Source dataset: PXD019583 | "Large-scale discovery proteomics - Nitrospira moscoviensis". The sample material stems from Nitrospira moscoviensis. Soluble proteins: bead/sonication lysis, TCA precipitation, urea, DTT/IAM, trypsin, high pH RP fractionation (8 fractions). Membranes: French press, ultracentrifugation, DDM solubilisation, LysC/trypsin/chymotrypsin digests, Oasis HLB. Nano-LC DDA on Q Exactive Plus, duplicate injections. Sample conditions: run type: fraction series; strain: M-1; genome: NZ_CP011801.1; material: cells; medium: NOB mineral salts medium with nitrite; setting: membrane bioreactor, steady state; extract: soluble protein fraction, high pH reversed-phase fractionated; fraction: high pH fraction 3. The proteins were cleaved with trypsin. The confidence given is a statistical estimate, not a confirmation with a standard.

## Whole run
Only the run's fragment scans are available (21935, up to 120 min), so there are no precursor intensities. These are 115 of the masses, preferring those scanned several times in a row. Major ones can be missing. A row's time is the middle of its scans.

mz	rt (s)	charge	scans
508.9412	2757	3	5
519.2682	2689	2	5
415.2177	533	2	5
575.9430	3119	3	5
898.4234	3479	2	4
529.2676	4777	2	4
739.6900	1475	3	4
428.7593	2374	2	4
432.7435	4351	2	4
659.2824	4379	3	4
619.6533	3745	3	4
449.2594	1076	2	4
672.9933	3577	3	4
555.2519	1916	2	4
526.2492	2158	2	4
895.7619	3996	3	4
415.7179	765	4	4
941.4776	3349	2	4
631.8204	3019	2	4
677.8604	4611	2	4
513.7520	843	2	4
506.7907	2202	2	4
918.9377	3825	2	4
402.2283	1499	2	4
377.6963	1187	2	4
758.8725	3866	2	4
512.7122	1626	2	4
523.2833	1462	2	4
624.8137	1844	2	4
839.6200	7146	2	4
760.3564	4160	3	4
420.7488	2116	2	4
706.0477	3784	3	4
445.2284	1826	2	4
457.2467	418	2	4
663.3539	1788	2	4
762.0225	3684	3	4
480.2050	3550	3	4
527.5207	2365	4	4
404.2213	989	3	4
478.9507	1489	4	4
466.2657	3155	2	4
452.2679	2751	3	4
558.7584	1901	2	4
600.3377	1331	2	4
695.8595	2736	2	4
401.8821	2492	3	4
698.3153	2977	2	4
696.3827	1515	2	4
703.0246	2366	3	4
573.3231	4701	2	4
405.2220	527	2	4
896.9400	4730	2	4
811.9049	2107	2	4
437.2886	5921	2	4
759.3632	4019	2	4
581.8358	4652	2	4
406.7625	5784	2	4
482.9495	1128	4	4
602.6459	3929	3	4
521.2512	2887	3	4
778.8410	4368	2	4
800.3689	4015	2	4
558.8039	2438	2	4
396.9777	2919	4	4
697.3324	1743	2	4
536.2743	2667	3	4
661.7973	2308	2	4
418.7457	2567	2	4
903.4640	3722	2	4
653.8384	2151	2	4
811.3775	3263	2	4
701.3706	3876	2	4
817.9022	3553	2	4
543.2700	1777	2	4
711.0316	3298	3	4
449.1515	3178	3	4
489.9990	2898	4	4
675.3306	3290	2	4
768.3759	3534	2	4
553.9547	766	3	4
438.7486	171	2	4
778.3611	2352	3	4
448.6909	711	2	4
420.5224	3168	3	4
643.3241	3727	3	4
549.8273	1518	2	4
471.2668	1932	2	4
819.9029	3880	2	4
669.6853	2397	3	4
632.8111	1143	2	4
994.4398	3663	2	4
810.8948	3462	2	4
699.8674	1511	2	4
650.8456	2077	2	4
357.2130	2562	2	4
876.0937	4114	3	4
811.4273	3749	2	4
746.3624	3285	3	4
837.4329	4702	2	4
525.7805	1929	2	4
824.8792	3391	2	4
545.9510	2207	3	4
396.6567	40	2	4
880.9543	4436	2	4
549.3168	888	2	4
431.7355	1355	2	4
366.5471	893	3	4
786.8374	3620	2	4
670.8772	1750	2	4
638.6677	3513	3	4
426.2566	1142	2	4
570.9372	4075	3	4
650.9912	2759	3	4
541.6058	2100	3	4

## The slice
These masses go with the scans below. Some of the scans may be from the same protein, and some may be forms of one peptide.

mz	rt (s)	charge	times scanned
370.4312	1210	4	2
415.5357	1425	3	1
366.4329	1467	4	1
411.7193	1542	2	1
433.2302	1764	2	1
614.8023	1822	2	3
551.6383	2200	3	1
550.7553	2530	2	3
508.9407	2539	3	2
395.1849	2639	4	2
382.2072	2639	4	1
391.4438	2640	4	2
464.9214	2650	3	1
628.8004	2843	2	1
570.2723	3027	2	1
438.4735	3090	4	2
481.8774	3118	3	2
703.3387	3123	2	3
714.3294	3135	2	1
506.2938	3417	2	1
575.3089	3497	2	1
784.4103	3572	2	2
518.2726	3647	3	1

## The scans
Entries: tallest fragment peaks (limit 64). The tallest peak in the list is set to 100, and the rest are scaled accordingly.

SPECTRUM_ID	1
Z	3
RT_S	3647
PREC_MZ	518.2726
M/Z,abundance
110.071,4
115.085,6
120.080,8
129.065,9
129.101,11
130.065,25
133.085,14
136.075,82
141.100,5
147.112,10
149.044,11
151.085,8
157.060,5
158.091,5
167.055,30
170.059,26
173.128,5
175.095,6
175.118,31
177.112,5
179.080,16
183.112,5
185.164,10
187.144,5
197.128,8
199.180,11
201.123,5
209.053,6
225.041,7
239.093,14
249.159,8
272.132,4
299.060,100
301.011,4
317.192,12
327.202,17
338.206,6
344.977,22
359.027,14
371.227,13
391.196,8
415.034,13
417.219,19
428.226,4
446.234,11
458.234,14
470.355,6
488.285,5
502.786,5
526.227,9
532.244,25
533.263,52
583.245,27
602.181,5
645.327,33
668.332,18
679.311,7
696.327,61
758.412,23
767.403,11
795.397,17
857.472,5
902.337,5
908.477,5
Sequences that fit:
#1 [Formyl]-RPEDGIVLIDQNR: 0.75
From: Putative Nitrite oxidoreductase, beta subunit (NITMOv2_4533, A0A0K2GJX9), if the peptide is right
Explained peaks: 175.12 (y1+); 417.22 (y3+); 532.24 (y4+); 645.33 (y5+); 758.41 (y6+); 857.47 (y7+); 526.23 (b4+); 583.25 (b5+); 696.33 (b6+); 795.40 (b7+); 908.48 (b8+); 158.09 (y1-NH3+); 272.13 (y2-NH3+); 446.23 (b8-NH3++); 668.33 (a6+); 767.40 (a7+)

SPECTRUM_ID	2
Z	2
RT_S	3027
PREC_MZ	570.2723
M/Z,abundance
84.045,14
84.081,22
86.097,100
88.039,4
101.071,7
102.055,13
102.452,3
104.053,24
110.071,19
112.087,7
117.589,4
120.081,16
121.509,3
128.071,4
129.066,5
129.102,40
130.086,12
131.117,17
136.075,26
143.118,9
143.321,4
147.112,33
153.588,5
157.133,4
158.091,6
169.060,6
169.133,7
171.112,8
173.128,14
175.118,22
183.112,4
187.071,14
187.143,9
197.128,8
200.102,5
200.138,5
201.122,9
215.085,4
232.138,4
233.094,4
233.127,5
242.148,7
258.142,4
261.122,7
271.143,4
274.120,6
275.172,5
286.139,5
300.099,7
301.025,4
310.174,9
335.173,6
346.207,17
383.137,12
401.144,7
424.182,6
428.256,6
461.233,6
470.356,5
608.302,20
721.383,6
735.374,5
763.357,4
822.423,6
Sequences that fit:
#1 EGMTIFDAGAK: 0.99
From: Putative Nitrite oxidoreductase, beta subunit (NITMOv2_4533, A0A0K2GJX9)
Explained peaks: 147.11 (y1+); 275.17 (y3+); 346.21 (y4+); 461.23 (y5+); 608.30 (y6+); 721.38 (y7+); 822.42 (y8+); 187.07 (b2+); 129.10 (y1-H2O+); 130.09 (y1-NH3+); 200.14 (y2-H2O+); 201.12 (y2-NH3+); 258.14 (y3-NH3+); 169.06 (b2-H2O+); 300.10 (b3-H2O+); 401.14 (b4-H2O+); 102.06 (a1+); 101.07 (int AG-CO); 129.07 (int AG); 200.10 (int AGA); 215.09 (int MT-H2O); 233.09 (int MT); 84.05 (E-H2O immonium); 84.08 (K-NH3 immonium); 86.10 (L/I immonium); 88.04 (D immonium); 104.05 (M immonium); 120.08 (F immonium)

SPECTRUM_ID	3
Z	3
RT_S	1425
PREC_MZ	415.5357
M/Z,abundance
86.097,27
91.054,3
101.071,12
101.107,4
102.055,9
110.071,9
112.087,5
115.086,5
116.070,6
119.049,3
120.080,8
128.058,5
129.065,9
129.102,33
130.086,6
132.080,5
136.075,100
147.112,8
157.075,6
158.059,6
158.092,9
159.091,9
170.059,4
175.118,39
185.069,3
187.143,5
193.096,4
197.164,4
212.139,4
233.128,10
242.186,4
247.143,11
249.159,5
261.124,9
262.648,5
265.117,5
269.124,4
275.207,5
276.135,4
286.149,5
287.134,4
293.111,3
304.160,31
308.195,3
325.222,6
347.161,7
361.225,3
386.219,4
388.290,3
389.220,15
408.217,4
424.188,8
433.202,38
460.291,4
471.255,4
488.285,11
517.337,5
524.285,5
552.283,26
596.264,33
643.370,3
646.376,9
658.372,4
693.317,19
Sequences that fit:
#1 KM[Oxidation]LYPYEER: 0.99
From: Putative Nitrite oxidoreductase, beta subunit (NITMOv2_4533, A0A0K2GJX9)
Explained peaks: 175.12 (y1+); 304.16 (y2+); 433.20 (y3+); 596.26 (y4+); 693.32 (y5+); 347.16 (y5++); 276.14 (b2+); 389.22 (b3+); 552.28 (b4+); 158.09 (y1-NH3+); 286.15 (y2-H2O+); 287.13 (y2-NH3+); 212.14 (b2-CH4SO+); 325.22 (b3-CH4SO+); 488.29 (b4-CH4SO+); 101.11 (a1+); 361.23 (a3+); 524.29 (a4+); 261.12 (int M[Oxidation]L); 265.12 (int YE-CO); 293.11 (int YE); 424.19 (int M[Oxidation]LY); 86.10 (L/I immonium); 102.06 (E immonium); 112.09 (R-NH3 immonium); 136.08 (Y immonium)

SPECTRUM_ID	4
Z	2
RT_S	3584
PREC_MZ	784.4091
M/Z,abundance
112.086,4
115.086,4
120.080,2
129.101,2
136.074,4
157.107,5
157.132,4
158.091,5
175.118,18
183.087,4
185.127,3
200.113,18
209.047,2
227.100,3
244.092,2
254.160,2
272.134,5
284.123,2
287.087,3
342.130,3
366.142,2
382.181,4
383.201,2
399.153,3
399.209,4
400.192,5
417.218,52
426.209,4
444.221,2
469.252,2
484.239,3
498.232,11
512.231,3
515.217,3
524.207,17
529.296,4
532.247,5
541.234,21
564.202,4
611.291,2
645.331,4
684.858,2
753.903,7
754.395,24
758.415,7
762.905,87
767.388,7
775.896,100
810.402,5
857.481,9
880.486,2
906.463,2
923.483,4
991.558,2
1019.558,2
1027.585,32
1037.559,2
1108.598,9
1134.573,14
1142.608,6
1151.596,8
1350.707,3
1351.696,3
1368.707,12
Sequences that fit:
#1 [Carbamyl]-RPEDGIVLIDQNR: 0.90
From: Putative Nitrite oxidoreductase, beta subunit (NITMOv2_4533, A0A0K2GJX9)
Explained peaks: 175.12 (y1+); 417.22 (y3+); 532.25 (y4+); 645.33 (y5+); 758.42 (y6+); 857.48 (y7+); 1027.59 (y9+); 1142.61 (y10+); 1368.71 (y12+); 684.86 (y12++); 200.11 (b1+); 426.21 (b3+); 541.23 (b4+); 810.40 (b7+); 923.48 (b8+); 1151.60 (b10+); 157.11 (y1-H2O+); 158.09 (y1-NH3+); 272.13 (y2-NH3+); 399.21 (y3-H2O+); 400.19 (y3-NH3+); 515.22 (y4-NH3+); 1350.71 (y12-H2O+); 1351.70 (y12-NH3+); 524.21 (b4-NH3+); 906.46 (b8-NH3+); 1019.56 (b9-NH3+); 1134.57 (b10-NH3+); 775.90 (prec-NH3++); 227.10 (int PE); 244.09 (int DQ); 342.13 (int PED); 512.23 (int PEDGI); 112.09 (R-NH3 immonium)

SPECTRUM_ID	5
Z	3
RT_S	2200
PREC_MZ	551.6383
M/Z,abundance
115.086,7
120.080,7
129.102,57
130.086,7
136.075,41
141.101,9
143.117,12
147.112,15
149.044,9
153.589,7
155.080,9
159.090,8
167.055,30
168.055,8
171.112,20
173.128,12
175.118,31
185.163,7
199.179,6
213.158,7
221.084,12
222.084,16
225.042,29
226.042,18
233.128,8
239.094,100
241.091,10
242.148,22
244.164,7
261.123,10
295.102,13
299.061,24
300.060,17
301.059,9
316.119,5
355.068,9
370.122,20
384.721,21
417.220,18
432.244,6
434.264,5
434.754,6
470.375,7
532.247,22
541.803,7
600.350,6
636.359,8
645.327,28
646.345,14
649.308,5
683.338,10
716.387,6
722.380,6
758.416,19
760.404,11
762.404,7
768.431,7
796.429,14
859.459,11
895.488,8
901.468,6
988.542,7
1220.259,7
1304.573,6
Against scan 4, this peptide measures about 85.09 Da heavier. Shared peaks include that scan's y1+, y3+, y4+, y5+ and y6+. Moved by the same mass: that scan's b7+ to 895.49 (b8+ here).
Sequences that fit:
#1 KRPEDGIVLIDQNR: 0.99
From: Putative Nitrite oxidoreductase, beta subunit (NITMOv2_4533, A0A0K2GJX9)
Explained peaks: 175.12 (y1+); 417.22 (y3+); 532.25 (y4+); 645.33 (y5+); 758.42 (y6+); 683.34 (b6+); 796.43 (b7+); 895.49 (b8+); 768.43 (a7+)

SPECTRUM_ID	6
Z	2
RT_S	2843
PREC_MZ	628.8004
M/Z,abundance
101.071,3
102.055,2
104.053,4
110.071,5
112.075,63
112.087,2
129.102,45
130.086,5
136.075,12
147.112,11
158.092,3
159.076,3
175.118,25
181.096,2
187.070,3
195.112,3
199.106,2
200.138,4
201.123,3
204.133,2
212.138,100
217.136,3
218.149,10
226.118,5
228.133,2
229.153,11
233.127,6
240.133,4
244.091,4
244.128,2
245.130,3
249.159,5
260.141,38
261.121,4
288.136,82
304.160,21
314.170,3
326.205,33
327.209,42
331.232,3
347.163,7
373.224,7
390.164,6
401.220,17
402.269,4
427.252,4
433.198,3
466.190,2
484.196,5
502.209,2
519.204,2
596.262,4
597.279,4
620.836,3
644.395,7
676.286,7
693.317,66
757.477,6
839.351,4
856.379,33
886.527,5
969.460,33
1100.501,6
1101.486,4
Against scan 3, the neutral mass is about 12.00 Da heavier. Recurring here: scan 3's y1+, y2+, y3+, y4+, y5+ and y5++. Moved by the same mass: that scan's b2+ to 288.14, b3+ to 401.22.
Sequences that fit:
#1 K[Formyl]MLYPYEER: 0.90
From: Putative Nitrite oxidoreductase, beta subunit (NITMOv2_4533, A0A0K2GJX9)
Explained peaks: 175.12 (y1+); 304.16 (y2+); 433.20 (y3+); 596.26 (y4+); 693.32 (y5+); 347.16 (y5++); 856.38 (y6+); 969.46 (y7+); 1100.50 (y8+); 288.14 (b2+); 401.22 (b3+); 158.09 (y1-NH3+); 676.29 (y5-NH3+); 839.35 (y6-NH3+); 129.10 (a1+); 260.14 (a2+); 373.22 (a3+); 217.14 (int ML-CO); 233.13 (int YP-CO); 245.13 (int ML); 261.12 (int YP); 390.16 (int PYE); 519.20 (int PYEE); 102.06 (E immonium); 104.05 (M immonium); 112.09 (R-NH3 immonium); 136.08 (Y immonium)

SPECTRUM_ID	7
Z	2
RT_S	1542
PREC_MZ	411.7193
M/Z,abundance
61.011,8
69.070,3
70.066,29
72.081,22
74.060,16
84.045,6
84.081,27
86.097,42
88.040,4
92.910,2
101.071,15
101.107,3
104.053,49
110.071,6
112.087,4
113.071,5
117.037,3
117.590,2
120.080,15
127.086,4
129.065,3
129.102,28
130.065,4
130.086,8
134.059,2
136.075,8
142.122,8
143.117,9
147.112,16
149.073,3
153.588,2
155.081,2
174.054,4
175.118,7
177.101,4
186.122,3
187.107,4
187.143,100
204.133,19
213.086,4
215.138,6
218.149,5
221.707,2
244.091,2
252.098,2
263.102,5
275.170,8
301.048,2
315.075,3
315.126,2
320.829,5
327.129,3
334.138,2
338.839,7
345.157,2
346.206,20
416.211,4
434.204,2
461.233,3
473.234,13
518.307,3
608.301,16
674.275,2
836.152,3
Compared with scan 2, the neutral mass is about 317.11 Da lighter. Shared peaks include scan 2's y1+, y3+, y4+, y5+ and y6+.
Sequences that fit:
#1 TIFDAGAK: 0.99
From: Putative Nitrite oxidoreductase, beta subunit (NITMOv2_4533, A0A0K2GJX9)
Explained peaks: 147.11 (y1+); 218.15 (y2+); 275.17 (y3+); 346.21 (y4+); 461.23 (y5+); 608.30 (y6+); 215.14 (b2+); 129.10 (y1-H2O+); 130.09 (y1-NH3+); 74.06 (a1+); 187.14 (a2+); 101.07 (int AG-CO); 129.07 (int AG); 244.09 (int DAG); 263.10 (int FD); 315.13 (int DAGA); 334.14 (int FDA); 84.08 (K-NH3 immonium); 86.10 (L/I immonium); 88.04 (D immonium); 101.11 (K immonium); 120.08 (F immonium)

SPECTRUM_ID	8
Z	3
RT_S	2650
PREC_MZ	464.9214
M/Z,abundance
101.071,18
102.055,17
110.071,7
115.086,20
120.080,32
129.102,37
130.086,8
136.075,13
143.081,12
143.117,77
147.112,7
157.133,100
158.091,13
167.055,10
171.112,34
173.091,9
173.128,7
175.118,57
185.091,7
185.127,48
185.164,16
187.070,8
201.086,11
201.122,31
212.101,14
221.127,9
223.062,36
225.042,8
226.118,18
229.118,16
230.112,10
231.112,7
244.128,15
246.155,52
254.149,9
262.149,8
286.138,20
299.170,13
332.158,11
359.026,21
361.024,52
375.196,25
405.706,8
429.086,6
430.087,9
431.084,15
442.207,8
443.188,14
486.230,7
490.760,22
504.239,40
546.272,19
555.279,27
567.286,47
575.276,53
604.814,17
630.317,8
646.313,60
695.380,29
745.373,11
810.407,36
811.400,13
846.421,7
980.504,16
Sequences that fit:
#1 ALVEGIDKTGFSR: 0.99
From: Putative Nitrite oxidoreductase, beta subunit (NITMOv2_4533, A0A0K2GJX9)
Explained peaks: 175.12 (y1+); 262.15 (y2+); 567.29 (y5+); 695.38 (y6+); 810.41 (y7+); 405.71 (y7++); 980.50 (y9+); 490.76 (y9++); 555.28 (y10++); 604.81 (y11++); 185.13 (b2+); 158.09 (y1-NH3+); 546.27 (y10-H2O++); 157.13 (a2+); 286.14 (int VEG); 102.06 (E immonium); 120.08 (F immonium)

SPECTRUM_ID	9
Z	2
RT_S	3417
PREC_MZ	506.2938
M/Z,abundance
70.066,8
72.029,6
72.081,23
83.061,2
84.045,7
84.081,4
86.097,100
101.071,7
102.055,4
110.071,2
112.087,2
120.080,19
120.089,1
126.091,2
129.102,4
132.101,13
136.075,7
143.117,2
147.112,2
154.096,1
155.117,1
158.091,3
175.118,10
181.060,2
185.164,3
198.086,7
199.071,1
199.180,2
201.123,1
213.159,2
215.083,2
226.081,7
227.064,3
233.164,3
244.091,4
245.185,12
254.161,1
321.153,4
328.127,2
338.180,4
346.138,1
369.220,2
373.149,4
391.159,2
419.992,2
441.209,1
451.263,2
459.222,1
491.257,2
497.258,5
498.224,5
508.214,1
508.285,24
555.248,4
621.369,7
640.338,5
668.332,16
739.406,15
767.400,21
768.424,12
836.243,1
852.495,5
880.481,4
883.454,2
Sequences that fit:
#1 RPEDGIVLI: 0.99
From: Putative Nitrite oxidoreductase, beta subunit (NITMOv2_4533, A0A0K2GJX9)
Explained peaks: 132.10 (y1+); 245.19 (y2+); 254.16 (b2+); 498.22 (b4+); 555.25 (b5+); 668.33 (b6+); 767.40 (b7+); 880.48 (b8+); 640.34 (a6+); 739.41 (a7+); 185.16 (int IV-CO); 213.16 (int IV); 70.07 (P immonium); 72.08 (V immonium); 84.05 (E-H2O immonium); 86.10 (L/I immonium); 102.06 (E immonium); 112.09 (R-NH3 immonium)

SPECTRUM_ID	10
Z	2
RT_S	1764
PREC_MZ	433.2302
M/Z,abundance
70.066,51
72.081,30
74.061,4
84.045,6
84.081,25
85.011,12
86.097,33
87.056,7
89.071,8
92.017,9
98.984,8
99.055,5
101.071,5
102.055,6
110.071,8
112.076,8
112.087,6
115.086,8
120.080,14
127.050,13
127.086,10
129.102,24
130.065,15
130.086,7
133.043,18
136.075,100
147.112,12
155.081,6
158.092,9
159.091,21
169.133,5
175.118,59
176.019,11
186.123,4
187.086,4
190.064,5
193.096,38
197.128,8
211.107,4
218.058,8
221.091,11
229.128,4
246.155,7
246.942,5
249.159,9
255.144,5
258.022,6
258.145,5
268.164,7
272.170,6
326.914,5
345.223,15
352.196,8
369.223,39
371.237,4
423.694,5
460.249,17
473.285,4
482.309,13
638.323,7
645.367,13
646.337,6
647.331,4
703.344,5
Sequences that fit:
#1 GYYIPPR: 0.98
From: Putative Nitrite oxidoreductase, beta subunit (NITMOv2_4533, A0A0K2GJX9)
Explained peaks: 175.12 (y1+); 272.17 (y2+); 369.22 (y3+); 482.31 (y4+); 645.37 (y5+); 221.09 (b2+); 158.09 (y1-NH3+); 255.14 (y2-NH3+); 352.20 (y3-NH3+); 193.10 (a2+); 70.07 (P immonium); 86.10 (L/I immonium); 112.09 (R-NH3 immonium); 136.08 (Y immonium)

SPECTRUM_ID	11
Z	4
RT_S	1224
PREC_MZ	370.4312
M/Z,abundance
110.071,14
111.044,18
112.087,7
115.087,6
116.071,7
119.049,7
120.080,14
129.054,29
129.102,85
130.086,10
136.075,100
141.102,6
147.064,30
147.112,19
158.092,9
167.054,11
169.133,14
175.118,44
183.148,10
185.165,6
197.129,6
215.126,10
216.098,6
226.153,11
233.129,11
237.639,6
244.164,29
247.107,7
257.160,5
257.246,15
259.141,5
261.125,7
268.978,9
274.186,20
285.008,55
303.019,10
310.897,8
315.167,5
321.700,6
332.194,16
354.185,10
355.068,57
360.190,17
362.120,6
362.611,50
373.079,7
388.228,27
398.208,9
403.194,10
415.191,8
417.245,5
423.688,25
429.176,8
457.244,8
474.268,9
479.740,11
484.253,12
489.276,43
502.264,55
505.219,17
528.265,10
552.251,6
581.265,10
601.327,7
Sequences that fit:
#1 M[Oxidation]LYPYEERHPK: 0.99
From: Putative Nitrite oxidoreductase, beta subunit (NITMOv2_4533, A0A0K2GJX9)
Explained peaks: 147.11 (y1+); 244.16 (y2+); 398.21 (y6++); 479.74 (y7++); 528.27 (y8++); 261.13 (b2+); 129.10 (y1-H2O+); 130.09 (y1-NH3+); 226.15 (y2-H2O+); 197.13 (b2-CH4SO+); 360.19 (b3-CH4SO+); 457.24 (b4-CH4SO+); 233.13 (a2+); 110.07 (H immonium); 112.09 (R-NH3 immonium); 136.08 (Y immonium)

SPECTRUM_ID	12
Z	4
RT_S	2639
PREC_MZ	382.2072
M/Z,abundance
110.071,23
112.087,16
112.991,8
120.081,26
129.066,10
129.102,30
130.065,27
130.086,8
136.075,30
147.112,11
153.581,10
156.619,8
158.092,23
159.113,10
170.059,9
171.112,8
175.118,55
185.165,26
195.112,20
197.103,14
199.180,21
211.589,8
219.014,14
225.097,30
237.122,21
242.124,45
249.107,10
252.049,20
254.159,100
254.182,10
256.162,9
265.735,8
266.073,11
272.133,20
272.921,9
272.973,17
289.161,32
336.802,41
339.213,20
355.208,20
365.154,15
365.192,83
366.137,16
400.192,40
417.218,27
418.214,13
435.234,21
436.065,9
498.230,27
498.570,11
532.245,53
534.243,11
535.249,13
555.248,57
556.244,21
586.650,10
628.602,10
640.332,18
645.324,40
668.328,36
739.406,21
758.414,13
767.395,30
Sequences that fit:
#1 RPEDGIVLIDQNR selected as M+1: 0.99
From: Putative Nitrite oxidoreductase, beta subunit (NITMOv2_4533, A0A0K2GJX9)
Explained peaks: 175.12 (y1+); 289.16 (y2+); 417.22 (y3+); 532.25 (y4+); 645.32 (y5+); 758.41 (y6+); 254.16 (b2+); 498.23 (b4+); 555.25 (b5+); 668.33 (b6+); 767.40 (b7+); 158.09 (y1-NH3+); 272.13 (y2-NH3+); 400.19 (y3-NH3+); 365.19 (b3-H2O+); 355.21 (a3+); 739.41 (a7+); 171.11 (int GI); 112.09 (R-NH3 immonium)

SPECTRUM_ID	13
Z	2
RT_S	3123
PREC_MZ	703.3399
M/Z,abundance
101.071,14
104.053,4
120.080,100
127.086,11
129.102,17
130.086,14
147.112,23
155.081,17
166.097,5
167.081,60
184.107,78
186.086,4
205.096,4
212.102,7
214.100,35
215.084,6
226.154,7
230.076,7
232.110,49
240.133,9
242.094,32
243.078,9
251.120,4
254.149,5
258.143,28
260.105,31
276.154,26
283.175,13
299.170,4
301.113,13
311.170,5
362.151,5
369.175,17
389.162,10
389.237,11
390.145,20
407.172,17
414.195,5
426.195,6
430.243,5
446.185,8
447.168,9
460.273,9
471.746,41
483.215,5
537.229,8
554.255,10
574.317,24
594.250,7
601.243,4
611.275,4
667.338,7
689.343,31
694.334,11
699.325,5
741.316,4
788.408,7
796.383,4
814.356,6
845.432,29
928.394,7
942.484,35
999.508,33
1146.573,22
Sequences that fit:
#1 QMFGPGVDNAIEK: 0.99
From: Putative Nitrite oxidoreductase, beta subunit (NITMOv2_4533, A0A0K2GJX9)
Explained peaks: 147.11 (y1+); 276.15 (y2+); 389.24 (y3+); 460.27 (y4+); 574.32 (y5+); 689.34 (y6+); 788.41 (y7+); 845.43 (y8+); 942.48 (y9+); 471.75 (y9++); 999.51 (y10+); 1146.57 (y11+); 260.11 (b2+); 407.17 (b3+); 129.10 (y1-H2O+); 130.09 (y1-NH3+); 258.14 (y2-H2O+); 242.09 (b2-H2O+); 243.08 (b2-NH3+); 389.16 (b3-H2O+); 390.15 (b3-NH3+); 446.19 (b4-H2O+); 447.17 (b4-NH3+); 601.24 (b6-NH3+); 699.33 (b7-H2O+); 814.36 (b8-H2O+); 928.39 (b9-H2O+); 101.07 (a1+); 232.11 (a2+); 694.33 (prec-H2O++); 127.09 (int GP-CO); 155.08 (int GP); 186.09 (int NA); 205.10 (int FG); 212.10 (int GPG); 230.08 (int DN); 254.15 (int PGV); 299.17 (int NAI); 301.11 (int DNA); 311.17 (int GPGV); 369.18 (int PGVD); 414.20 (int DNAI); 483.22 (int PGVDN); 554.26 (int PGVDNA); 104.05 (M immonium); 120.08 (F immonium)

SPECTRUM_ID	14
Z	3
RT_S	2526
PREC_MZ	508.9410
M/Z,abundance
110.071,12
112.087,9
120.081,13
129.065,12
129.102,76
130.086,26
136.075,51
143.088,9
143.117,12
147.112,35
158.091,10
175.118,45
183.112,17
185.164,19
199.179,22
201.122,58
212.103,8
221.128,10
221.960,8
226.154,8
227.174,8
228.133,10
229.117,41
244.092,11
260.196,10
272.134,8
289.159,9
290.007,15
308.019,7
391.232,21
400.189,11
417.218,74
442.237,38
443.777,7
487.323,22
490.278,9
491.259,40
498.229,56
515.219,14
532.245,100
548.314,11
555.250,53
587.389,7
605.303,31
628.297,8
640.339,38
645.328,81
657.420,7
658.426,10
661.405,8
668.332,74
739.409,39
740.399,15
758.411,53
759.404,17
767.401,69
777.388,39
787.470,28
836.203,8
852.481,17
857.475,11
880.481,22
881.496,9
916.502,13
Compared with scan 4, the neutral mass is about 43.00 Da lighter. The peaks in common include that scan's y1+, y3+, y4+, y5+, y6+ and y7+. Shifted by that mass: that scan's b4+ to 498.23, b7+ to 767.40, b8+ to 880.48.
Sequences that fit:
#1 RPEDGIVLIDQNR: 0.99
From: Putative Nitrite oxidoreductase, beta subunit (NITMOv2_4533, A0A0K2GJX9)
Explained peaks: 175.12 (y1+); 289.16 (y2+); 417.22 (y3+); 532.25 (y4+); 645.33 (y5+); 758.41 (y6+); 857.48 (y7+); 498.23 (b4+); 555.25 (b5+); 668.33 (b6+); 767.40 (b7+); 880.48 (b8+); 158.09 (y1-NH3+); 272.13 (y2-NH3+); 400.19 (y3-NH3+); 515.22 (y4-NH3+); 628.30 (y5-NH3+); 740.40 (y6-H2O+); 640.34 (a6+); 739.41 (a7+); 199.18 (int LI-CO); 201.12 (int ID-CO); 227.17 (int LI); 229.12 (int ID); 244.09 (int DQ); 112.09 (R-NH3 immonium)

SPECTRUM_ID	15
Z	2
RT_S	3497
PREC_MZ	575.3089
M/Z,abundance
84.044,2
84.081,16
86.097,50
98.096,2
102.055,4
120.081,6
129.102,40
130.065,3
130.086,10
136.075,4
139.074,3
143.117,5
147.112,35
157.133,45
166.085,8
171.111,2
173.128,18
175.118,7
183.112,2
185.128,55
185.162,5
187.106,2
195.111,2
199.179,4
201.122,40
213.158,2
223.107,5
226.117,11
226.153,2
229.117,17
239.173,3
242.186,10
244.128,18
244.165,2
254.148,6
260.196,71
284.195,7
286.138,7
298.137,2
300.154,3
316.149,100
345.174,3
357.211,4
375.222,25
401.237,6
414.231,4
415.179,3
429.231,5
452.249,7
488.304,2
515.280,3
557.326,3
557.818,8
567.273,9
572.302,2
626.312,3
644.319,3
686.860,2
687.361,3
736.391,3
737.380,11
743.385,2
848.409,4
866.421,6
Compared with scan 8, this peptide measures about 243.14 Da lighter. Recurring here: scan 8's b2+. Shifted by that mass: scan 8's y6+ to 452.25 (y4+ here), y7+ to 567.27 (y5+ here), y9+ to 737.38 (y7+ here).
Sequences that fit:
#1 ALVEGIDKTGF: 0.99
From: Putative Nitrite oxidoreductase, beta subunit (NITMOv2_4533, A0A0K2GJX9)
Explained peaks: 166.09 (y1+); 223.11 (y2+); 452.25 (y4+); 567.27 (y5+); 737.38 (y7+); 866.42 (y8+); 185.13 (b2+); 284.20 (b3+); 848.41 (y8-H2O+); 157.13 (a2+); 286.14 (int VEG); 300.15 (int EGI); 345.17 (int DKT); 357.21 (int IDK); 414.23 (int GIDK); 415.18 (int EGID); 84.04 (E-H2O immonium); 84.08 (K-NH3 immonium); 86.10 (L/I immonium); 102.06 (E immonium); 120.08 (F immonium)

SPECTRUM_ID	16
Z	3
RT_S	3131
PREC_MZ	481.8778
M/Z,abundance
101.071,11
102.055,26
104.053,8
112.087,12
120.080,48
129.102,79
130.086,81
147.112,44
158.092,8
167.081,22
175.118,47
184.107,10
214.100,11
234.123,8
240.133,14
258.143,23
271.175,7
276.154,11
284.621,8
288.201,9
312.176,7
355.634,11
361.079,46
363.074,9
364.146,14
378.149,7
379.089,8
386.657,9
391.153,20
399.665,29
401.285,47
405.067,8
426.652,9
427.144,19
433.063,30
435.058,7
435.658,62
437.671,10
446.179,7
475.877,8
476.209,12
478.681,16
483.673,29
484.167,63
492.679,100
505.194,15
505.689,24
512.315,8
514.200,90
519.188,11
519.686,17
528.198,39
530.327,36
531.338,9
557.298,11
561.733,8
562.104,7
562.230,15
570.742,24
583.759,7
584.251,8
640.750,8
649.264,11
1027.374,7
Sequences that fit:
#1 QMFGPGVDNAIEK with a calcium ion in place of two protons (+37.947 Da); the site is not settled: 0.40
From: Putative Nitrite oxidoreductase, beta subunit (NITMOv2_4533, A0A0K2GJX9), if the peptide is right
Explained peaks: 147.11 (y1+); 276.15 (y2+); 364.15 (y6++); 129.10 (y1-H2O+); 130.09 (y1-NH3+); 258.14 (y2-H2O+); 557.30 (y5-NH3+); 355.63 (y6-NH3++); 583.76 (y11-H2O++); 584.25 (y11-NH3++); 446.18 (b4-H2O+); 101.07 (a1+); 475.88 (prec-H2O+++); 476.21 (prec-NH3+++); 102.06 (E immonium); 104.05 (M immonium); 120.08 (F immonium)

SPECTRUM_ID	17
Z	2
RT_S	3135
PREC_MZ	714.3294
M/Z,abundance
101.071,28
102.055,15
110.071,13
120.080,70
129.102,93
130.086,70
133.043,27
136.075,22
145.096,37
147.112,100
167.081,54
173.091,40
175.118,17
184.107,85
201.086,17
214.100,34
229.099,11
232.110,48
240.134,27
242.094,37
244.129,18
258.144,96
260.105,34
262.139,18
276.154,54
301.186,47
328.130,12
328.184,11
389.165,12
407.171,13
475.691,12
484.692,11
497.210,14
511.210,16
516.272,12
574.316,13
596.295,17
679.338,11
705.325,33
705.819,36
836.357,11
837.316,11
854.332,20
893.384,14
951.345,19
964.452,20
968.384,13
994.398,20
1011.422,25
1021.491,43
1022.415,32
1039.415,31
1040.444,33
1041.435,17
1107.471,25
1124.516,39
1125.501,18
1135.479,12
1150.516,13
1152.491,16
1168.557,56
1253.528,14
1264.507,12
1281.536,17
Against scan 13, the neutral mass is about 21.98 Da heavier. Shared peaks include that scan's b2+, b3+, y1+, y2+ and y5+. Shifted by that mass: that scan's y9+ to 964.45, y10+ to 1021.49, y11+ to 1168.56.
Sequences that fit:
#1 QMFGPGVDNAIEK, carrying a sodium ion in place of a proton (+21.982 Da) at an undetermined site: 0.90
From: Putative Nitrite oxidoreductase, beta subunit (NITMOv2_4533, A0A0K2GJX9)
Explained peaks: 147.11 (y1+); 276.15 (y2+); 574.32 (y5+); 964.45 (y9+); 1021.49 (y10+); 1168.56 (y11+); 260.11 (b2+); 407.17 (b3+); 854.33 (b8+); 968.38 (b9+); 1039.42 (b10+); 1152.49 (b11+); 1281.54 (b12+); 129.10 (y1-H2O+); 130.09 (y1-NH3+); 258.14 (y2-H2O+); 242.09 (b2-H2O+); 389.17 (b3-H2O+); 837.32 (b8-NH3+); 951.35 (b9-NH3+); 1022.42 (b10-NH3+); 1135.48 (b11-NH3+); 1264.51 (b12-NH3+); 101.07 (a1+); 232.11 (a2+); 1011.42 (a10+); 1124.52 (a11+); 705.33 (prec-H2O++); 705.82 (prec-NH3++); 102.06 (E immonium); 120.08 (F immonium)

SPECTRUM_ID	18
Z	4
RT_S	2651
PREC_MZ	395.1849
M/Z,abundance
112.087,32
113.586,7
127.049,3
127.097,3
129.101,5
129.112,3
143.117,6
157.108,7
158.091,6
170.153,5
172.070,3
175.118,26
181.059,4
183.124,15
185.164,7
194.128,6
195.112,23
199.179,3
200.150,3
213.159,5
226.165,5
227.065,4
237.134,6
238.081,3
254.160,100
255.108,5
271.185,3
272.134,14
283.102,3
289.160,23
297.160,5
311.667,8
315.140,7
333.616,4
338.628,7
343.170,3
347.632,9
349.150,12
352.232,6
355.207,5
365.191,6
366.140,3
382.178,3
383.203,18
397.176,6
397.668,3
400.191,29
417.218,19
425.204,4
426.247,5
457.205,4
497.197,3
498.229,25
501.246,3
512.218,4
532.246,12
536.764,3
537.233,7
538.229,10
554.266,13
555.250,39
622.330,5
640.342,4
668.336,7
Sequences that fit: none found

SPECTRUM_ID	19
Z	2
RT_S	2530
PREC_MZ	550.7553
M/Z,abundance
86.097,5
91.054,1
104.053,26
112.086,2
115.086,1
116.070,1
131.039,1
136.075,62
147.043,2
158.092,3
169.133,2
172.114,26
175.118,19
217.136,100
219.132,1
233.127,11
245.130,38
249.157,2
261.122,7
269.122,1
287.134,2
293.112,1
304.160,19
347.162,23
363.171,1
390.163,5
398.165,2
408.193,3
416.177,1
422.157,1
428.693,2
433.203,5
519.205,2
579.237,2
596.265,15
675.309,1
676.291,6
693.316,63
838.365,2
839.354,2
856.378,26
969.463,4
Compared with scan 3, this peptide measures about 144.09 Da lighter. The peaks in common include scan 3's y1+, y2+, y3+, y4+, y5+ and y5++. Shifted by that mass: scan 3's b3+ to 245.13 (b2+ here), b4+ to 408.19 (b3+ here).
Sequences that fit:
#1 MLYPYEER: 0.99
From: Putative Nitrite oxidoreductase, beta subunit (NITMOv2_4533, A0A0K2GJX9)
Explained peaks: 175.12 (y1+); 304.16 (y2+); 433.20 (y3+); 596.27 (y4+); 693.32 (y5+); 347.16 (y5++); 856.38 (y6+); 428.69 (y6++); 969.46 (y7+); 245.13 (b2+); 408.19 (b3+); 158.09 (y1-NH3+); 287.13 (y2-NH3+); 416.18 (y3-NH3+); 579.24 (y4-NH3+); 675.31 (y5-H2O+); 676.29 (y5-NH3+); 838.37 (y6-H2O+); 839.35 (y6-NH3+); 217.14 (a2+); 233.13 (int YP-CO); 261.12 (int YP); 293.11 (int YE); 390.16 (int PYE); 519.21 (int PYEE); 86.10 (L/I immonium); 104.05 (M immonium); 112.09 (R-NH3 immonium); 136.08 (Y immonium)

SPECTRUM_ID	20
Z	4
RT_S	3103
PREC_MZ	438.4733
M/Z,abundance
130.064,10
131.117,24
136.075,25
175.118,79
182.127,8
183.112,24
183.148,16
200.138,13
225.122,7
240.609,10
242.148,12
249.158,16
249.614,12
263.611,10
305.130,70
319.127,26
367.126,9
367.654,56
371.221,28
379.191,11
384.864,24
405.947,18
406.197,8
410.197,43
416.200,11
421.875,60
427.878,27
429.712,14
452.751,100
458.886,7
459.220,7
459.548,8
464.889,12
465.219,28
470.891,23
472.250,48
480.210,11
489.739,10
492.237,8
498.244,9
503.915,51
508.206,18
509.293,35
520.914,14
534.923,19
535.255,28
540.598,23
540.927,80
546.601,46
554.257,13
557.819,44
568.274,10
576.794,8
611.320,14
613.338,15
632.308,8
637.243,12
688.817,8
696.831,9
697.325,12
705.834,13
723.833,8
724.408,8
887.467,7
Sequences that fit:
#1 IQVEEPIYIRPAER and a calcium ion in place of two protons (+37.947 Da), position not fixed by the fragments: 0.90
From: Putative Nitrite oxidoreductase, beta subunit (NITMOv2_4533, A0A0K2GJX9)
Explained peaks: 175.12 (y1+); 472.25 (y4+); 371.22 (y6++); 452.75 (y7++); 509.29 (y8++); 557.82 (y9++); 705.83 (y11++); 470.89 (y11+++); 503.92 (y12+++); 546.60 (y13+++); 242.15 (b2+); 508.21 (b4+); 637.24 (b5+); 611.32 (y5-NH3+); 724.41 (y6-NH3+); 887.47 (y7-NH3+); 613.34 (y10-H2O++); 696.83 (y11-H2O++); 697.33 (y11-NH3++); 225.12 (b2-NH3+); 480.21 (a4+); 136.08 (Y immonium)

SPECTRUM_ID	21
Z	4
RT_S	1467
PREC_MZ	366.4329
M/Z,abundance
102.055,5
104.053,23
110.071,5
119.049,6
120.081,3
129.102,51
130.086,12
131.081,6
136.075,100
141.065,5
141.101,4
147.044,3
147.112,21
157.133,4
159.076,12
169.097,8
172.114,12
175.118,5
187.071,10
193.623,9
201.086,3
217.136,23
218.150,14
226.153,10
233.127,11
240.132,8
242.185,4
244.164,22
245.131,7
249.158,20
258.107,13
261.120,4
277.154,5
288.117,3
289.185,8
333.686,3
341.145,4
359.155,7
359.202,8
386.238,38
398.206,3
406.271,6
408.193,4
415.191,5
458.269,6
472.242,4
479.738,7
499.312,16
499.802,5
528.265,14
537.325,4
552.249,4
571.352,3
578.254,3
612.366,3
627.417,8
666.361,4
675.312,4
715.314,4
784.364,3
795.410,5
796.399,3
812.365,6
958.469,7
Relative to scan 11, the neutral mass is about 15.99 Da lighter. The peaks in common include that scan's y1+, y2+, y6++, y7++ and y8++. Moved by the same mass: that scan's b2+ to 245.13.
Sequences that fit:
#1 MLYPYEERHPK: 0.99
From: Putative Nitrite oxidoreductase, beta subunit (NITMOv2_4533, A0A0K2GJX9)
Explained peaks: 147.11 (y1+); 244.16 (y2+); 537.33 (y4+); 666.36 (y5+); 333.69 (y5++); 795.41 (y6+); 398.21 (y6++); 958.47 (y7+); 479.74 (y7++); 528.27 (y8++); 245.13 (b2+); 408.19 (b3+); 129.10 (y1-H2O+); 130.09 (y1-NH3+); 226.15 (y2-H2O+); 217.14 (a2+); 233.13 (int YP-CO); 249.16 (int LY-CO); 261.12 (int YP); 277.15 (int LY); 415.19 (int EER); 552.25 (int EERH); 578.25 (int YEER); 812.37 (int PYEERH); 102.06 (E immonium); 104.05 (M immonium); 110.07 (H immonium); 136.08 (Y immonium)
Looks chimeric with: TGEALKIPAAK/3 at m/z 366.89, with 159.08 (b2+); 218.15 (y2+); 288.12 (b3+); 289.19 (y3+); 359.16 (b4+); 386.24 (y4+); 627.42 (y6+)

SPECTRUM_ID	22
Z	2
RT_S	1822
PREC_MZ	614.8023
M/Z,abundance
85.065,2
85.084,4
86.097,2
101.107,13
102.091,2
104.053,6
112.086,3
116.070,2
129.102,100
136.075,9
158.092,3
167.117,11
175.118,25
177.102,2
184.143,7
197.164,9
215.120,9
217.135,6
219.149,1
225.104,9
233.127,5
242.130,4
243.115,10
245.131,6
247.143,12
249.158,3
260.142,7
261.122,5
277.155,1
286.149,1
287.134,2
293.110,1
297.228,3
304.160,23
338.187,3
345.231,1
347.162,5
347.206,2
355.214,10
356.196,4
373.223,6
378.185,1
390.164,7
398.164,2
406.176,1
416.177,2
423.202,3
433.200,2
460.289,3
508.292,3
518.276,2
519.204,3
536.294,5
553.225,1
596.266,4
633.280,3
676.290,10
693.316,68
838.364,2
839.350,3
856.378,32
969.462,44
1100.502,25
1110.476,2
Relative to scan 3, this peptide measures about 16.00 Da lighter. Shared peaks include scan 3's y1+, y2+, y3+, y4+, y5+ and y5++. Shifted by that mass: that scan's b2+ to 260.14, b3+ to 373.22.
Sequences that fit:
#1 KMLYPYEER: 0.99
From: Putative Nitrite oxidoreductase, beta subunit (NITMOv2_4533, A0A0K2GJX9)
Explained peaks: 175.12 (y1+); 304.16 (y2+); 433.20 (y3+); 596.27 (y4+); 693.32 (y5+); 347.16 (y5++); 856.38 (y6+); 969.46 (y7+); 1100.50 (y8+); 260.14 (b2+); 373.22 (b3+); 158.09 (y1-NH3+); 286.15 (y2-H2O+); 287.13 (y2-NH3+); 416.18 (y3-NH3+); 676.29 (y5-NH3+); 838.36 (y6-H2O+); 839.35 (y6-NH3+); 242.13 (b2-H2O+); 243.12 (b2-NH3+); 355.21 (b3-H2O+); 356.20 (b3-NH3+); 518.28 (b4-H2O+); 101.11 (a1+); 345.23 (a3+); 217.14 (int ML-CO); 233.13 (int YP-CO); 245.13 (int ML); 249.16 (int LY-CO); 261.12 (int YP); 277.16 (int LY); 293.11 (int YE); 390.16 (int PYE); 519.20 (int PYEE); 553.23 (int YPYE); 86.10 (L/I immonium); 104.05 (M immonium); 112.09 (R-NH3 immonium); 136.08 (Y immonium)

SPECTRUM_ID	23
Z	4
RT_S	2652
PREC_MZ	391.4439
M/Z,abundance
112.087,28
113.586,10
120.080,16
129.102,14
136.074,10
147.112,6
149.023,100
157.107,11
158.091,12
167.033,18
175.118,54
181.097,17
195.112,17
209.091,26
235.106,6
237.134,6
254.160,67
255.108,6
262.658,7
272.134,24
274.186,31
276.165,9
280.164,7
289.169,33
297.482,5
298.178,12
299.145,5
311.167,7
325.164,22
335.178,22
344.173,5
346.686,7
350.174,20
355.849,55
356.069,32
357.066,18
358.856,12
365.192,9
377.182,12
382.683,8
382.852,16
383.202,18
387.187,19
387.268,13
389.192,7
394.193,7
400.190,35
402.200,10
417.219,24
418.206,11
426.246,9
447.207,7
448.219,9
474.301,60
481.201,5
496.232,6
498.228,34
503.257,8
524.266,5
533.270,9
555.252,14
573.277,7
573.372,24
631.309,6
Compared with scan 14, this peptide measures about 37.95 Da heavier. Recurring here: that scan's b4+, b5+, y1+ and y3+.
Sequences that fit:
#1 RPEDGIVLIDQNR + a calcium ion in place of two protons (+37.947 Da) (site open): 0.90
From: Putative Nitrite oxidoreductase, beta subunit (NITMOv2_4533, A0A0K2GJX9)
Explained peaks: 175.12 (y1+); 417.22 (y3+); 448.22 (y7++); 533.27 (y9++); 254.16 (b2+); 383.20 (b3+); 498.23 (b4+); 555.25 (b5+); 157.11 (y1-H2O+); 158.09 (y1-NH3+); 272.13 (y2-NH3+); 400.19 (y3-NH3+); 524.27 (y9-H2O++); 237.13 (b2-NH3+); 365.19 (b3-H2O+); 481.20 (b4-NH3+); 387.19 (prec-NH3++++); 112.09 (R-NH3 immonium)

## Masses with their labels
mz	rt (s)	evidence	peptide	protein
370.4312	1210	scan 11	M[Oxidation]LYPYEERHPK	Putative Nitrite oxidoreductase, beta subunit (A0A0K2GJX9)
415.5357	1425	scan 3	KM[Oxidation]LYPYEER	Putative Nitrite oxidoreductase, beta subunit (A0A0K2GJX9)
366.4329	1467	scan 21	MLYPYEERHPK	Putative Nitrite oxidoreductase, beta subunit (A0A0K2GJX9)
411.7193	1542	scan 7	TIFDAGAK	Putative Nitrite oxidoreductase, beta subunit (A0A0K2GJX9)
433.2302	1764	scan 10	GYYIPPR	Putative Nitrite oxidoreductase, beta subunit (A0A0K2GJX9)
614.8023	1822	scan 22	KMLYPYEER	Putative Nitrite oxidoreductase, beta subunit (A0A0K2GJX9)
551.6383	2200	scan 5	KRPEDGIVLIDQNR	Putative Nitrite oxidoreductase, beta subunit (A0A0K2GJX9)
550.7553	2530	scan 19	MLYPYEER	Putative Nitrite oxidoreductase, beta subunit (A0A0K2GJX9)
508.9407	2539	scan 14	RPEDGIVLIDQNR	Putative Nitrite oxidoreductase, beta subunit (A0A0K2GJX9)
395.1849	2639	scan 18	not assigned	-
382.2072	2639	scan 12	RPEDGIVLIDQNR selected as M+1	Putative Nitrite oxidoreductase, beta subunit (A0A0K2GJX9)
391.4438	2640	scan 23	RPEDGIVLIDQNR, carrying a calcium ion in place of two protons (+37.947 Da) at an undetermined site	Putative Nitrite oxidoreductase, beta subunit (A0A0K2GJX9)
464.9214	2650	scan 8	ALVEGIDKTGFSR	Putative Nitrite oxidoreductase, beta subunit (A0A0K2GJX9)
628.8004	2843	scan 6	K[Formyl]MLYPYEER	Putative Nitrite oxidoreductase, beta subunit (A0A0K2GJX9)
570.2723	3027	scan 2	EGMTIFDAGAK	Putative Nitrite oxidoreductase, beta subunit (A0A0K2GJX9)
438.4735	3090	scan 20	IQVEEPIYIRPAER, carrying a calcium ion in place of two protons (+37.947 Da) at an undetermined site	Putative Nitrite oxidoreductase, beta subunit (A0A0K2GJX9)
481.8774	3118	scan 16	QMFGPGVDNAIEK + a calcium ion in place of two protons (+37.947 Da) (site open) (only a guess)	Putative Nitrite oxidoreductase, beta subunit (A0A0K2GJX9), if the peptide is right
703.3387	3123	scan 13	QMFGPGVDNAIEK	Putative Nitrite oxidoreductase, beta subunit (A0A0K2GJX9)
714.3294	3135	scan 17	QMFGPGVDNAIEK and a sodium ion in place of a proton (+21.982 Da), position not fixed by the fragments	Putative Nitrite oxidoreductase, beta subunit (A0A0K2GJX9)
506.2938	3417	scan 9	RPEDGIVLI	Putative Nitrite oxidoreductase, beta subunit (A0A0K2GJX9)
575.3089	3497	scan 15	ALVEGIDKTGF	Putative Nitrite oxidoreductase, beta subunit (A0A0K2GJX9)
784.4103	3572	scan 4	[Carbamyl]-RPEDGIVLIDQNR	Putative Nitrite oxidoreductase, beta subunit (A0A0K2GJX9)
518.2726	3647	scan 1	[Formyl]-RPEDGIVLIDQNR (uncertain)	Putative Nitrite oxidoreductase, beta subunit (A0A0K2GJX9), if the peptide is right

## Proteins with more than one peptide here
- Scans 2, 3, 4, 5, 6, 7, 8, 9, 10, 11, 12, 13, 14, 15, 17, 19, 20, 21, 22 and 23: 13 peptides of Putative Nitrite oxidoreductase, beta subunit (NITMOv2_4533, A0A0K2GJX9). These scans cover residues 12-23, 109-119, 149-161, 205-218, 322-328, 337-349 and 412-425 of its 429 residues. Scans 1 and 16 may belong here too.